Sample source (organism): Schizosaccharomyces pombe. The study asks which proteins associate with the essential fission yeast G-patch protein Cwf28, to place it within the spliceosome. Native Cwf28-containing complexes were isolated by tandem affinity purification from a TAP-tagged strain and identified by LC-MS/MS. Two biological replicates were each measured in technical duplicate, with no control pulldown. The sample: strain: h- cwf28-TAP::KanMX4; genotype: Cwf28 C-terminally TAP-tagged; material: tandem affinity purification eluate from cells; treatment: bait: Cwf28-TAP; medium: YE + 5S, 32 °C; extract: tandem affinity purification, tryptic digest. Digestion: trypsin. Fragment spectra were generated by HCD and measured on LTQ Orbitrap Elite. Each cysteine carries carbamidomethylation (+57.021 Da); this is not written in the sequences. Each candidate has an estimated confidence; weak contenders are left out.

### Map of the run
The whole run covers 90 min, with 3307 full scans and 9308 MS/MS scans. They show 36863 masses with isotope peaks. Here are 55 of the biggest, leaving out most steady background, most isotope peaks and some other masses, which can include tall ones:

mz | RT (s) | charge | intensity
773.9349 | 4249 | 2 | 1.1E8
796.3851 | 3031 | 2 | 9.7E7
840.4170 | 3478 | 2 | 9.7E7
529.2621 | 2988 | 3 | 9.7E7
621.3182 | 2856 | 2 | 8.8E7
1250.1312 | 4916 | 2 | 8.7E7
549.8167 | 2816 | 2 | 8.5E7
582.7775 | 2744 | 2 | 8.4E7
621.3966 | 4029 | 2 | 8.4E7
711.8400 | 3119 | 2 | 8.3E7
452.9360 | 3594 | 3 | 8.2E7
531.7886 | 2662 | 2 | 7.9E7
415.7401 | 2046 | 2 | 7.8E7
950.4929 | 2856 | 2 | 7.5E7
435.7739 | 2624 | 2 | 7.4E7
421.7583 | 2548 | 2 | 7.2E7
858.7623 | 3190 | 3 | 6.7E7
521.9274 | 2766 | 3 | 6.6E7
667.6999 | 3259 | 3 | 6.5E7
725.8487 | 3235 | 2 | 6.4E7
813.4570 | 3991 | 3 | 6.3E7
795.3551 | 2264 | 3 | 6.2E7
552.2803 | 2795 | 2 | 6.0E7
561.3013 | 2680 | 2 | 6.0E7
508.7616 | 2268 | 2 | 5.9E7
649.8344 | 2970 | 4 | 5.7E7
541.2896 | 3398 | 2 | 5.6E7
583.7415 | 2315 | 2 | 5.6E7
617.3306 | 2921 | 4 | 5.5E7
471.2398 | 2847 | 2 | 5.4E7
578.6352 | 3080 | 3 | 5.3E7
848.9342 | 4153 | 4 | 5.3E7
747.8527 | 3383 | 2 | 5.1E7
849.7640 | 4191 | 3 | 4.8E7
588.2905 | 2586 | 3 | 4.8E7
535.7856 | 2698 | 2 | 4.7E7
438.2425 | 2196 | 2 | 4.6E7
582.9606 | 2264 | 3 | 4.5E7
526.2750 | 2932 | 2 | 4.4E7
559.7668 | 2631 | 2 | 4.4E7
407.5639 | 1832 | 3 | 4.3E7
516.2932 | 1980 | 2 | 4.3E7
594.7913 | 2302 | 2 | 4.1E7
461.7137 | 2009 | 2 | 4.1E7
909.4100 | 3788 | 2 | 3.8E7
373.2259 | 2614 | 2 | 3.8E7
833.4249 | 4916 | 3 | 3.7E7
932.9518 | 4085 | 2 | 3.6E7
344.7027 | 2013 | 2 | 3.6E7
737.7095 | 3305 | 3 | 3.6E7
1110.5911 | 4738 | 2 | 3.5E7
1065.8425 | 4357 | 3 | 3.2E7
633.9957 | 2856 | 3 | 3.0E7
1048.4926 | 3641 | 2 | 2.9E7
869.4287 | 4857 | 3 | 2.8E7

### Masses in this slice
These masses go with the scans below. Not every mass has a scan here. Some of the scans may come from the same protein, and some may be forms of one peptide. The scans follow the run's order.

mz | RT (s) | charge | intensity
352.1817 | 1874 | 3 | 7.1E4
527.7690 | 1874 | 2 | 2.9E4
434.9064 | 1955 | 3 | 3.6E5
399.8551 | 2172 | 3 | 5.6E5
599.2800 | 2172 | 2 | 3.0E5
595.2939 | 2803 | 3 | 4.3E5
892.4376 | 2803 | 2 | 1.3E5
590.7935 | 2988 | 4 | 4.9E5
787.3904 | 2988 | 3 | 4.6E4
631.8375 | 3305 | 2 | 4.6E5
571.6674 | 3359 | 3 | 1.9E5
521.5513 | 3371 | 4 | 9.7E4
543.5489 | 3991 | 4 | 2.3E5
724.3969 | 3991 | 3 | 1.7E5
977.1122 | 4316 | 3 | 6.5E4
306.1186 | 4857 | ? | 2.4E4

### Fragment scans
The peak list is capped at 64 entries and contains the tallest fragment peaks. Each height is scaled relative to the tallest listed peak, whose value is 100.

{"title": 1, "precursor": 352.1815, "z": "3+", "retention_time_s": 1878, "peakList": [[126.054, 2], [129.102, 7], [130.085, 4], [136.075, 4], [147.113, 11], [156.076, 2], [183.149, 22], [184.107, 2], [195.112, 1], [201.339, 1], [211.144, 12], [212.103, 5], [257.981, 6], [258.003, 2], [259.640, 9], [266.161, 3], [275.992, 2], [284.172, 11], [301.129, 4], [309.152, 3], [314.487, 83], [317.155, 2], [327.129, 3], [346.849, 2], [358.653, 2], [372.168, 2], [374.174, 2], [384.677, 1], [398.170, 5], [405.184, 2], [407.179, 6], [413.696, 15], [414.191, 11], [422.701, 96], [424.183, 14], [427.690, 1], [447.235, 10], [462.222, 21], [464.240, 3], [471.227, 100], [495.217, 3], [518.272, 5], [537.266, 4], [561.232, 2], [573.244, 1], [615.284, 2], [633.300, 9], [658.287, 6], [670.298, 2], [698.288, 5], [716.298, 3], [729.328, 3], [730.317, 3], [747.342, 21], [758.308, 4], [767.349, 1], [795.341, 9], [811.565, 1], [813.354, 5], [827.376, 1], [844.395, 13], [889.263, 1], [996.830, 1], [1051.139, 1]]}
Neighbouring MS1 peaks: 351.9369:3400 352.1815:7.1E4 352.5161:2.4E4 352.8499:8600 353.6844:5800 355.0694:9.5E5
Interpreted peaks:
m/z 147.113: y(1) +K
m/z 284.172: y(2) +H
m/z 447.235: y(3) +Y
m/z 518.272: y(4) +A
m/z 259.640: y(4)(2+)
m/z 633.300: y(5) +D
m/z 317.155: y(5)(2+)
m/z 747.342: y(6) +N
m/z 374.174: y(6)(2+)
m/z 844.395: y(7) +P
m/z 422.701: y(7)(2+)
m/z 471.227: y(8)(2+) +P
m/z 314.487: y(8)(3+)
m/z 211.144: b(2) +LP
m/z 537.266: b(5) +PND
m/z 129.102: y(1)-H2O
m/z 130.085: y(1)-NH3
m/z 266.161: y(2)-H2O
m/z 615.284: y(5)-H2O
m/z 729.328: y(6)-H2O
m/z 730.317: y(6)-NH3
m/z 827.376: y(7)-NH3
m/z 413.696: y(7)-H2O(2+)
m/z 414.191: y(7)-NH3(2+)
m/z 462.222: y(8)-H2O(2+)
m/z 183.149: a(2)
m/z 184.107: int. PN-CO
m/z 195.112: int. PP
m/z 212.103: int. PN
m/z 301.129: int. YH
m/z 327.129: int. PND
m/z 372.168: int. AYH
m/z 424.183: int. PPND
m/z 495.217: int. PPNDA
m/z 561.232: int. PNDAY
m/z 658.287: int. PPNDAY
m/z 698.288: int. PNDAYH
m/z 136.075: imm. Y
Leading candidate: LPPNDAYHK
Reliability: 99%
Competing matches: none

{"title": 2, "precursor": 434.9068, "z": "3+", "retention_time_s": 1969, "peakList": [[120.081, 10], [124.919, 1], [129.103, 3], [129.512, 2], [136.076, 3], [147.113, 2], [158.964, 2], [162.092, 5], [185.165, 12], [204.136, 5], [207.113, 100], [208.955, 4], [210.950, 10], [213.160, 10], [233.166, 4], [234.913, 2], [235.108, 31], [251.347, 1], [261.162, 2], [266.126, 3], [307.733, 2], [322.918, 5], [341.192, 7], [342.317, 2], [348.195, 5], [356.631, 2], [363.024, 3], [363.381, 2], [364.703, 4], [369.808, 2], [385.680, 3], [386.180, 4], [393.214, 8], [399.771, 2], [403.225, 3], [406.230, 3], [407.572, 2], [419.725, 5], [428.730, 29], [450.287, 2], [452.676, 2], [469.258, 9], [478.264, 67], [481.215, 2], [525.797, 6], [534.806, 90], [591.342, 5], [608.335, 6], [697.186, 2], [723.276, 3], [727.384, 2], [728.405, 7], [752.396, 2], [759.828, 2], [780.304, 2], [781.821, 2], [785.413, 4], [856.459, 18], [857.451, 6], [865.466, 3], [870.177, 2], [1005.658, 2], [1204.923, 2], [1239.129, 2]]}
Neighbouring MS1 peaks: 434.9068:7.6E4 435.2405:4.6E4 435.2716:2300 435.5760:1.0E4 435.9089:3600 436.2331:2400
Interpreted peaks:
m/z 147.113: y(1) +K
m/z 204.136: y(2) +G
m/z 341.192: y(3) +H
m/z 591.342: y(5) +LH
m/z 728.405: y(6) +H
m/z 364.703: y(6)(2+)
m/z 785.413: y(7) +G
m/z 393.214: y(7)(2+)
m/z 856.459: y(8) +A
m/z 428.730: y(8)(2+)
m/z 478.264: y(9)(2+) +V
m/z 534.806: y(10)(2+) +I
m/z 608.335: y(11)(2+) +F
m/z 235.108: b(2) +SF
m/z 348.195: b(3) +I
m/z 129.103: y(1)-H2O
m/z 207.113: a(2)
m/z 185.165: int. IV-CO
m/z 213.160: int. IV
m/z 233.166: int. FI-CO
m/z 261.162: int. FI
m/z 266.126: int. AGH
m/z 120.081: imm. F
Leading candidate: SFIVAGHLHHGK
Reliability: 99%
Competing matches: none

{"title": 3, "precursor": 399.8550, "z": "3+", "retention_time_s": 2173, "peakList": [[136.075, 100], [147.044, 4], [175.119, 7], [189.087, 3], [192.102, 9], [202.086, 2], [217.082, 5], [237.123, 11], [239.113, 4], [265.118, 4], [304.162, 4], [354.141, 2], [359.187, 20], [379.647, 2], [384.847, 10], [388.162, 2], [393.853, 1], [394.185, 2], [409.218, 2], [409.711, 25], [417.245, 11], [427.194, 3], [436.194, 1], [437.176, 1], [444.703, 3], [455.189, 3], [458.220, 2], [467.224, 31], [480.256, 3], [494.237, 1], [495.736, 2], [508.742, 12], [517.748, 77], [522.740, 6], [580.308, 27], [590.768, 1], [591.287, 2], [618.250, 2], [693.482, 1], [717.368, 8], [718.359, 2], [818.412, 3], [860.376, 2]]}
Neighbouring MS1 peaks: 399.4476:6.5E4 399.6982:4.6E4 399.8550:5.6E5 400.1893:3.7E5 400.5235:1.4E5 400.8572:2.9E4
Interpreted peaks:
m/z 175.119: y(1) +R
m/z 304.162: y(2) +E
m/z 417.245: y(3) +L
m/z 580.308: y(4) +Y
m/z 717.368: y(5) +H
m/z 359.187: y(5)(2+)
m/z 818.412: y(6) +T
m/z 409.711: y(6)(2+)
m/z 467.224: y(7)(2+) +D
m/z 517.748: y(8)(2+) +T
m/z 265.118: b(2) +YT
m/z 618.250: b(5) +DTH
m/z 458.220: y(7)-H2O(2+)
m/z 508.742: y(8)-H2O(2+)
m/z 237.123: a(2)
m/z 393.853: precursor-H2O(3+)
m/z 189.087: int. TD-CO
m/z 217.082: int. TD
m/z 239.113: int. TH
m/z 354.141: int. DTH
m/z 455.189: int. TDTH
m/z 136.075: imm. Y
Leading candidate: YTDTHYLER
Reliability: 99%
Competing matches: none

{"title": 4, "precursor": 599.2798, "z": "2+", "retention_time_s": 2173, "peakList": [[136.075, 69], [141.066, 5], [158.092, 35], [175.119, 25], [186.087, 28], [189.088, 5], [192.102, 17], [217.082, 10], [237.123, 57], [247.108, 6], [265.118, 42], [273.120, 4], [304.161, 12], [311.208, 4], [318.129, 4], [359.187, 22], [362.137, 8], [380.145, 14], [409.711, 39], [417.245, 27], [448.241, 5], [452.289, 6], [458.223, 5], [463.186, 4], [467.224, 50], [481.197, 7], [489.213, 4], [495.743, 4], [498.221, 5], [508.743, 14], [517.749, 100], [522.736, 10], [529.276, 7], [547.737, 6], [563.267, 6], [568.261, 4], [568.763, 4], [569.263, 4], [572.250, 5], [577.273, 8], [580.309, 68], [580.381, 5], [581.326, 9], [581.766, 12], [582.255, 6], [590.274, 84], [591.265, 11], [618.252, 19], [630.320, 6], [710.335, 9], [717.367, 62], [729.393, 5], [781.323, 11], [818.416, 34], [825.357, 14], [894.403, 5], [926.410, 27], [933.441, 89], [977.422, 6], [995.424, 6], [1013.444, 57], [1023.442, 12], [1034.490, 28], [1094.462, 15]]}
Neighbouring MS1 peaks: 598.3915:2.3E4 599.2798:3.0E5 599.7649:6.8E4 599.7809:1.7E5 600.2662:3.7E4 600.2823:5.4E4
The same neutral mass as scan 3, at another charge and at about the same time. The peaks in common include that scan's y(3), y(4), y(5), y(5)(2+), y(6), y(6)(2+), y(7)(2+) and y(8)(2+).
Interpreted peaks:
m/z 175.119: y(1) +R
m/z 304.161: y(2) +E
m/z 417.245: y(3) +L
m/z 580.309: y(4) +Y
m/z 717.367: y(5) +H
m/z 359.187: y(5)(2+)
m/z 818.416: y(6) +T
m/z 409.711: y(6)(2+)
m/z 933.441: y(7) +D
m/z 467.224: y(7)(2+)
m/z 1034.490: y(8) +T
m/z 517.749: y(8)(2+)
m/z 265.118: b(2) +YT
m/z 380.145: b(3) +D
m/z 481.197: b(4) +T
m/z 618.252: b(5) +H
m/z 781.323: b(6) +Y
m/z 894.403: b(7) +L
m/z 1023.442: b(8) +E
m/z 158.092: y(1)-NH3
m/z 458.223: y(7)-H2O(2+)
m/z 508.743: y(8)-H2O(2+)
m/z 247.108: b(2)-H2O
m/z 362.137: b(3)-H2O
m/z 463.186: b(4)-H2O
m/z 237.123: a(2)
m/z 590.274: precursor-H2O(2+)
m/z 189.088: int. TD-CO
m/z 217.082: int. TD
m/z 318.129: int. TDT
m/z 136.075: imm. Y
Leading candidate: YTDTHYLER
Reliability: 99%
Competing matches: none
Probable second peptide in the scan: NASTDFDATEK (2+), giving b(2) 186.087, b(3) 273.120, y(4) 448.241, y(5) 563.267, y(6) 710.335, y(7) 825.357, y(8) 926.410, y(9) 1013.444

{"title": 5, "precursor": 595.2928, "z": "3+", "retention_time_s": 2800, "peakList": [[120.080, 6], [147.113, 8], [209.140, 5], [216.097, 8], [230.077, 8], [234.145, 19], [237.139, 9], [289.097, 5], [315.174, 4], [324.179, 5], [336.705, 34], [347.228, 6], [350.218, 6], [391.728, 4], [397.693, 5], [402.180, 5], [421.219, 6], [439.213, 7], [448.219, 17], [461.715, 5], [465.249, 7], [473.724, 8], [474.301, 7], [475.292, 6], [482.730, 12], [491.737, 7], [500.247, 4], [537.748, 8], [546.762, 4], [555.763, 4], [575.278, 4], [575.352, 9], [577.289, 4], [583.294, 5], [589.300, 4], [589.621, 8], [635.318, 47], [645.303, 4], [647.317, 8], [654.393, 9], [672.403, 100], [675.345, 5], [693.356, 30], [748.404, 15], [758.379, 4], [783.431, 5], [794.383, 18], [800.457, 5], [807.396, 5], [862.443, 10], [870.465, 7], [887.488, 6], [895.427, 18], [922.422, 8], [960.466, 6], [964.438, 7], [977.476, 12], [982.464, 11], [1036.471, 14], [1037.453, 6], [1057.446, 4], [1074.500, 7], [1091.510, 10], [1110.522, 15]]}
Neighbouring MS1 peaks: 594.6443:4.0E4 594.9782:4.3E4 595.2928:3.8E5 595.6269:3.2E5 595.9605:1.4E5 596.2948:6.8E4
Interpreted peaks:
m/z 147.113: y(1) +K
m/z 234.145: y(2) +S
m/z 347.228: y(3) +I
m/z 475.292: y(4) +Q
m/z 635.318: y(5) +C
m/z 748.404: y(6) +I
m/z 862.443: y(7) +N
m/z 977.476: y(8) +D
m/z 1091.510: y(9) +N
m/z 237.139: b(2) +HV
m/z 350.218: b(3) +I
m/z 465.249: b(4) +D
m/z 693.356: b(6) +EV
m/z 807.396: b(7) +N
m/z 922.422: b(8) +D
m/z 461.715: b(8)(2+)
m/z 1036.471: b(9) +N
m/z 575.278: b(10)(2+) +I
m/z 1074.500: y(9)-NH3
m/z 537.748: y(9)-NH3(2+)
m/z 675.345: b(6)-H2O
m/z 209.140: a(2)
m/z 589.300: precursor-H2O(3+)
m/z 589.621: precursor-NH3(3+)
m/z 402.180: int. ICQ
Leading candidate: HVIDEVNDNICQISK
Reliability: 99%
Competing matches: none
Probable second peptide in the scan: TYRPEFTSQPTSLVR (3+), giving b(3) 421.219, y(4) 474.301, y(5) 575.352, b(5) 647.317, y(6) 672.403, b(6) 794.383, y(7) 800.457, y(8) 887.488, b(7) 895.427, b(8) 982.464, b(9) 1110.522

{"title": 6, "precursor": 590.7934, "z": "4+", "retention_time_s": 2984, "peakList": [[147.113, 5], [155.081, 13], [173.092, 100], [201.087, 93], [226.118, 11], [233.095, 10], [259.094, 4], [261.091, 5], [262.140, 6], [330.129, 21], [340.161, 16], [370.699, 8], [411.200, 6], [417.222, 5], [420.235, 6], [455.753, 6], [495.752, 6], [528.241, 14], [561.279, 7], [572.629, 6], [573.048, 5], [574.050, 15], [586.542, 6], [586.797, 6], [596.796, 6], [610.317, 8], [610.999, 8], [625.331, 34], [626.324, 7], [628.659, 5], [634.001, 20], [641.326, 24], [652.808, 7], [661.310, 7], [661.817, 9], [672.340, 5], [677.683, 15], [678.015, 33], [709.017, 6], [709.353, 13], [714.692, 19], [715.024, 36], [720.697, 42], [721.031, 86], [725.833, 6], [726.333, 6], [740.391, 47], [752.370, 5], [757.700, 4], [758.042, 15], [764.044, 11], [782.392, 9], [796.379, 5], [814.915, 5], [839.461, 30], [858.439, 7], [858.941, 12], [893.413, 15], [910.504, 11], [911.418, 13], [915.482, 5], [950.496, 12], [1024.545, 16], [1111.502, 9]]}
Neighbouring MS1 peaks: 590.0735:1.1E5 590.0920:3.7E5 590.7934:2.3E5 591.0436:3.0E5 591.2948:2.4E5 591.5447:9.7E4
Interpreted peaks:
m/z 147.113: y(1) +K
m/z 262.140: y(2) +D
m/z 528.241: y(4) +HE
m/z 641.326: y(5) +L
m/z 740.391: y(6) +V
m/z 370.699: y(6)(2+)
m/z 839.461: y(7) +V
m/z 420.235: y(7)(2+)
m/z 910.504: y(8) +A
m/z 455.753: y(8)(2+)
m/z 1024.545: y(9) +N
m/z 625.331: y(11)(2+) +PQ
m/z 417.222: y(11)(3+)
m/z 858.439: y(15)(2+)
m/z 572.629: y(15)(3+)
m/z 610.317: y(16)(3+) +L
m/z 950.496: y(17)(2+) +A
m/z 634.001: y(17)(3+)
m/z 677.683: y(18)(3+) +M
m/z 720.697: y(19)(3+) +E
m/z 201.087: b(2) +AE
m/z 330.129: b(3) +E
m/z 1111.502: b(10)
m/z 725.833: b(13)(2+) +PQN
m/z 173.092: a(2)
m/z 586.542: precursor-NH3(4+)
m/z 226.118: int. PQ
m/z 233.095: int. EM-CO
m/z 259.094: int. EE
m/z 261.091: int. EM
m/z 340.161: int. PQN
m/z 411.200: int. PQNA
m/z 586.797: precursor-NH3(4+)+i
m/z 678.015: y(18)(3+)+i
m/z 721.031: y(19)(3+)+i
m/z 726.333: b(13)(2+)+i
m/z 858.941: y(15)(2+)+i
Leading candidate: AEEMALSHLEPQNAVVLHEDK
Reliability: 99%
Competing matches: none

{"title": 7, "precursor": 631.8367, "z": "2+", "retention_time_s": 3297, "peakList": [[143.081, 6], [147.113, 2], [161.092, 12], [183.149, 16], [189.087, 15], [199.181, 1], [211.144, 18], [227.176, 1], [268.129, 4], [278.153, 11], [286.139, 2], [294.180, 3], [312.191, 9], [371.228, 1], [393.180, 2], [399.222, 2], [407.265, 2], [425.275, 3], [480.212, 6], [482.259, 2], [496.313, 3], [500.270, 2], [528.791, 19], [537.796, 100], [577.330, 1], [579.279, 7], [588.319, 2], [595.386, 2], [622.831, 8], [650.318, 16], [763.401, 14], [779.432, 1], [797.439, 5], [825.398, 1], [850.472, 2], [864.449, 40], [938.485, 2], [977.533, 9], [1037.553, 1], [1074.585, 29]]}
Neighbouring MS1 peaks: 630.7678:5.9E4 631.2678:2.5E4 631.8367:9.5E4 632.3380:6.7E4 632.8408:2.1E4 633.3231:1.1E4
Interpreted peaks:
m/z 147.113: y(1) +K
m/z 278.153: y(2) +M
m/z 393.180: y(3) +D
m/z 480.212: y(4) +S
m/z 579.279: y(5) +V
m/z 650.318: y(6) +A
m/z 763.401: y(7) +L
m/z 864.449: y(8) +T
m/z 977.533: y(9) +L
m/z 1074.585: y(10) +P
m/z 537.796: y(10)(2+)
m/z 588.319: y(11)(2+) +T
m/z 189.087: b(2) +ST
m/z 286.139: b(3) +P
m/z 399.222: b(4) +L
m/z 500.270: b(5) +T
m/z 528.791: y(10)-H2O(2+)
m/z 268.129: b(3)-H2O
m/z 482.259: b(5)-H2O
m/z 161.092: a(2)
m/z 371.228: a(4)
m/z 622.831: precursor-H2O(2+)
m/z 183.149: int. PL-CO
m/z 211.144: int. PL
m/z 294.180: int. TPL-H2O
m/z 312.191: int. TPL
m/z 425.275: int. PLTL
m/z 496.313: int. PLTLA
Leading candidate: STPLTLAVSDMK
Reliability: 99%
Competing matches: none

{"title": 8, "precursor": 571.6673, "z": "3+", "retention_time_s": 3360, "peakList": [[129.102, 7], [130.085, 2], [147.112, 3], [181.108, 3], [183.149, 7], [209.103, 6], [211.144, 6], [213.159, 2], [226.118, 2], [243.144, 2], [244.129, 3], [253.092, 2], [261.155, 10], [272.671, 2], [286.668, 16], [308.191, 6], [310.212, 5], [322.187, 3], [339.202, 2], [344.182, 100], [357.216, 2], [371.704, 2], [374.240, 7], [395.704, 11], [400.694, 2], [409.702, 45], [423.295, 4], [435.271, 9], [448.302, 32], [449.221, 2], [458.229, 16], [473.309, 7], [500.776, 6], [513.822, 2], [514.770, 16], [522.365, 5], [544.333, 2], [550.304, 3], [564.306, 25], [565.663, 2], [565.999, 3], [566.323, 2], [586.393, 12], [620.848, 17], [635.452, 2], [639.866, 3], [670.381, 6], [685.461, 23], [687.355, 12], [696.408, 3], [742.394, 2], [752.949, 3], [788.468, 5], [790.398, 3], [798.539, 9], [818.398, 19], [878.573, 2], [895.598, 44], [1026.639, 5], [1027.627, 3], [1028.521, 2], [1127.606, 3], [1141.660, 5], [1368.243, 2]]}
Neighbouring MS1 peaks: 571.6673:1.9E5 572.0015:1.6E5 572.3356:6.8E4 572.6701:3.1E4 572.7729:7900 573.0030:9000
Interpreted peaks:
m/z 147.112: y(1) +K
m/z 261.155: y(2) +N
m/z 374.240: y(3) +L
m/z 473.309: y(4) +V
m/z 586.393: y(5) +L
m/z 685.461: y(6) +V
m/z 798.539: y(7) +I
m/z 895.598: y(8) +P
m/z 448.302: y(8)(2+)
m/z 1026.639: y(9) +M
m/z 513.822: y(9)(2+)
m/z 1141.660: y(10) +D
m/z 639.866: y(11)(2+) +H
m/z 696.408: y(12)(2+) +L
m/z 752.949: y(13)(2+) +I
m/z 788.468: y(14)(2+) +A
m/z 209.103: b(2) +HA
m/z 322.187: b(3) +I
m/z 435.271: b(4) +L
m/z 286.668: b(5)(2+) +H
m/z 687.355: b(6) +D
m/z 344.182: b(6)(2+)
m/z 818.398: b(7) +M
m/z 409.702: b(7)(2+)
m/z 458.229: b(8)(2+) +P
m/z 514.770: b(9)(2+) +I
m/z 1127.606: b(10) +V
m/z 564.306: b(10)(2+)
m/z 620.848: b(11)(2+) +L
m/z 670.381: b(12)(2+) +V
m/z 129.102: y(1)-H2O
m/z 130.085: y(1)-NH3
m/z 243.144: y(2)-H2O
m/z 244.129: y(2)-NH3
m/z 357.216: y(3)-NH3
m/z 878.573: y(8)-NH3
m/z 400.694: b(7)-H2O(2+)
m/z 449.221: b(8)-H2O(2+)
m/z 181.108: a(2)
m/z 790.398: a(7)
m/z 565.663: precursor-H2O(3+)
m/z 183.149: int. PI-CO
m/z 211.144: int. PI
m/z 213.159: int. IV
m/z 253.092: int. HD
m/z 310.212: int. PIV
m/z 423.295: int. PIVL
m/z 522.365: int. PIVLV
m/z 635.452: int. PIVLVL
m/z 565.999: precursor-H2O(3+)+i
Leading candidate: HAILHDMPIVLVLNK
Reliability: 99%
Competing matches: none

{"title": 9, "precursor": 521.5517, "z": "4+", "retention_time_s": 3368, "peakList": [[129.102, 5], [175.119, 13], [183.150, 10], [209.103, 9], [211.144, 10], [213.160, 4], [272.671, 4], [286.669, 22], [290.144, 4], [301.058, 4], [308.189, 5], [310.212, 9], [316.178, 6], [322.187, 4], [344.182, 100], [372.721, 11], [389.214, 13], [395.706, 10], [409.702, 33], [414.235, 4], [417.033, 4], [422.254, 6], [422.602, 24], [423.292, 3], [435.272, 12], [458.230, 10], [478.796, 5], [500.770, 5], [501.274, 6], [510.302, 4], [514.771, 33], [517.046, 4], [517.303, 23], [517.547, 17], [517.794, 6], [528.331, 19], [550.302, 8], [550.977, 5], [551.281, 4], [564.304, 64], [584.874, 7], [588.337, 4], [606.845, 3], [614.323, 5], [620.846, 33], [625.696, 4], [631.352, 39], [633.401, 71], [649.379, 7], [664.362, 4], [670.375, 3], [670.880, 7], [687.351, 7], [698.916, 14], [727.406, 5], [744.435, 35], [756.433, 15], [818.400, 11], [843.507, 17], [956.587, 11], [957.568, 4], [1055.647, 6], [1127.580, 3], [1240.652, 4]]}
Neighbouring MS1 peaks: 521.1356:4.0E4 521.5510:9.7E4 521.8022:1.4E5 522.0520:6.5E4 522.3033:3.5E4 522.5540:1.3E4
Relative to scan 8, the neutral mass is about 370.20 Da heavier. Recurring here: scan 8's b(6)(2+), b(7), b(7)(2+), b(8)(2+), b(9)(2+), b(10)(2+), b(11)(2+) and b(12)(2+). Shifted by that mass: that scan's y(1) to 517.303 (y(4) here), y(2) to 631.352 (y(5) here), y(3) to 744.435 (y(6) here), y(4) to 843.507 (y(7) here), y(5) to 956.587 (y(8) here).
Interpreted peaks:
m/z 175.119: y(1) +R
m/z 290.144: y(2) +D
m/z 389.214: y(3) +V
m/z 517.303: y(4) +K
m/z 631.352: y(5) +N
m/z 316.178: y(5)(2+)
m/z 744.435: y(6) +L
m/z 372.721: y(6)(2+)
m/z 843.507: y(7) +V
m/z 422.254: y(7)(2+)
m/z 956.587: y(8) +L
m/z 478.796: y(8)(2+)
m/z 1055.647: y(9) +V
m/z 528.331: y(9)(2+)
m/z 584.874: y(10)(2+) +I
m/z 633.401: y(11)(2+) +P
m/z 422.602: y(11)(3+)
m/z 698.916: y(12)(2+) +M
m/z 756.433: y(13)(2+) +D
m/z 625.696: y(16)(3+) +ILH
m/z 649.379: y(17)(3+) +A
m/z 209.103: b(2) +HA
m/z 322.187: b(3) +I
m/z 435.272: b(4) +L
m/z 286.669: b(5)(2+) +H
m/z 687.351: b(6) +D
m/z 344.182: b(6)(2+)
m/z 818.400: b(7) +M
m/z 409.702: b(7)(2+)
m/z 458.230: b(8)(2+) +P
m/z 514.771: b(9)(2+) +I
m/z 564.304: b(10)(2+) +V
m/z 620.846: b(11)(2+) +L
m/z 414.235: b(11)(3+)
m/z 670.375: b(12)(2+) +V
m/z 614.323: y(5)-NH3
m/z 727.406: y(6)-NH3
m/z 517.046: precursor-H2O(4+)
m/z 183.150: int. PI-CO
m/z 211.144: int. PI
m/z 213.160: int. IV
m/z 310.212: int. PIV
Leading candidate: HAILHDMPIVLVLNKVDR
Reliability: 99%
Competing matches: none

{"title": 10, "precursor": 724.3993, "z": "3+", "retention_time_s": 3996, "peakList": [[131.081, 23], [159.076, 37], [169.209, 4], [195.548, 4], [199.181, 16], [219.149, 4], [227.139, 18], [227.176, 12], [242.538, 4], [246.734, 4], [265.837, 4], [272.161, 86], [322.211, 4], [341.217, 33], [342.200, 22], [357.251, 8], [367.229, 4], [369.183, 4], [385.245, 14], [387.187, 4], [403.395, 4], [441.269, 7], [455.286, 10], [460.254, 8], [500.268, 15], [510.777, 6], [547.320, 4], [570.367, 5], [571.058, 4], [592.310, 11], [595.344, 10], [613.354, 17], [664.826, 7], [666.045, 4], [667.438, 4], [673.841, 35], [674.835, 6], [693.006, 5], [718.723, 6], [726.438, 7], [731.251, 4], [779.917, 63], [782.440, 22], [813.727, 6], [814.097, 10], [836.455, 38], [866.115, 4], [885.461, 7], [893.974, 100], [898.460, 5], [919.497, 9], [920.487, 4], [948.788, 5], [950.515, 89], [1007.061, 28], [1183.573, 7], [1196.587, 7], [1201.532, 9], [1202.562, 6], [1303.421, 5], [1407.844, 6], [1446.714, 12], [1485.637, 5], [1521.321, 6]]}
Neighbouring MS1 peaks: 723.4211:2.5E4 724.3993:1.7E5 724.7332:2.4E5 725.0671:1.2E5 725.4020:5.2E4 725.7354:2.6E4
Interpreted peaks:
m/z 341.217: y(3) +PPK
m/z 570.367: y(5) +TK
m/z 782.440: y(7) +PD
m/z 919.497: y(8) +H
m/z 460.254: y(8)(2+)
m/z 510.777: y(9)(2+) +T
m/z 592.310: y(10)(2+) +Y
m/z 673.841: y(11)(2+) +Y
m/z 779.917: y(13)(2+) +LV
m/z 836.455: y(14)(2+) +L
m/z 893.974: y(15)(2+) +D
m/z 950.515: y(16)(2+) +L
m/z 1007.061: y(17)(2+) +L
m/z 159.076: b(2) +SA
m/z 272.161: b(3) +L
m/z 385.245: b(4) +L
m/z 500.268: b(5) +D
m/z 613.354: b(6) +L
m/z 726.438: b(7) +L
m/z 227.139: y(2)-NH3
m/z 885.461: y(15)-NH3(2+)
m/z 595.344: b(6)-H2O
m/z 131.081: a(2)
m/z 357.251: a(4)
m/z 718.723: precursor-NH3(3+)
m/z 199.181: int. LL-CO
m/z 227.176: int. LL
m/z 342.200: int. LLD
m/z 441.269: int. DLLV
m/z 455.286: int. LLDL
Leading candidate: SALLDLLVYYTHPDTKPPK
Reliability: 99%
Competing matches: none

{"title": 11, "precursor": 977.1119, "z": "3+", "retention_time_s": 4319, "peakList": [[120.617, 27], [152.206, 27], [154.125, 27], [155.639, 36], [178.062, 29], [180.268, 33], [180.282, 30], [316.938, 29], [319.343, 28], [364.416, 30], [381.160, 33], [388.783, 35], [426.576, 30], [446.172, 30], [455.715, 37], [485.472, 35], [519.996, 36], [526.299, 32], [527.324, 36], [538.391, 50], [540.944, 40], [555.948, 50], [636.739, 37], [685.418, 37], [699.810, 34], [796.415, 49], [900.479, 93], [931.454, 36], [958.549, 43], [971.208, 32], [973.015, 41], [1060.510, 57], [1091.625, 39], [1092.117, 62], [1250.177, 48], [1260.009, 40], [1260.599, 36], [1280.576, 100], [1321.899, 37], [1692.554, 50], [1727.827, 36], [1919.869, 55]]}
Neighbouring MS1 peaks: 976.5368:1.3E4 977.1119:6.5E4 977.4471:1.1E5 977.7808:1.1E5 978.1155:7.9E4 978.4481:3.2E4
Interpreted peaks:
m/z 900.479: y(8)
m/z 1060.510: y(9) +C
m/z 1280.576: y(11) +GY
m/z 796.415: b(8)
Leading candidate: VSPELGNVCFASCDLGYCFTLSSFAK
Reliability: 60%
Competing matches: none

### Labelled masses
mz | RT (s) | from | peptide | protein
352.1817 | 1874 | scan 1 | LPPNDAYHK | cwf10
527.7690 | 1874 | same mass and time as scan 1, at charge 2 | LPPNDAYHK | cwf10
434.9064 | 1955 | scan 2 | SFIVAGHLHHGK | cwf10
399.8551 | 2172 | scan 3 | YTDTHYLER | cwf10
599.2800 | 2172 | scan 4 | YTDTHYLER | cwf10
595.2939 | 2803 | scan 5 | HVIDEVNDNICQISK | cwf10
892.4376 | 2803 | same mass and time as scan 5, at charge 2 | HVIDEVNDNICQISK | cwf10
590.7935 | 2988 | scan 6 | AEEMALSHLEPQNAVVLHEDK | cwf10
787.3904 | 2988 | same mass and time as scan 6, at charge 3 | AEEMALSHLEPQNAVVLHEDK | cwf10
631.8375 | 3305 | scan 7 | STPLTLAVSDMK | cwf10
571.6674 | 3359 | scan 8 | HAILHDMPIVLVLNK | cwf10
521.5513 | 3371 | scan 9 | HAILHDMPIVLVLNKVDR | cwf10
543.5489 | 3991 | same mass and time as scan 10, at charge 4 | SALLDLLVYYTHPDTKPPK | cwf10
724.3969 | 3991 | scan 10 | SALLDLLVYYTHPDTKPPK | cwf10
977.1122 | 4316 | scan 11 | VSPELGNVCFASCDLGYCFTLSSFAK (uncertain) | cwf10, if the peptide is right
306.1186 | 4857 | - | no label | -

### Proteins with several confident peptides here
- Scans 1, 2, 3, 4, 5, 6, 7, 8, 9 and 10: 9 peptides of Pre-mRNA-splicing factor cwf10 (cwf10, O94316). These scans cover residues 55-75, 143-173, 179-187, 195-206, 257-274, 281-289 and 292-306 of its 984 residues. Scan 11 may belong here too.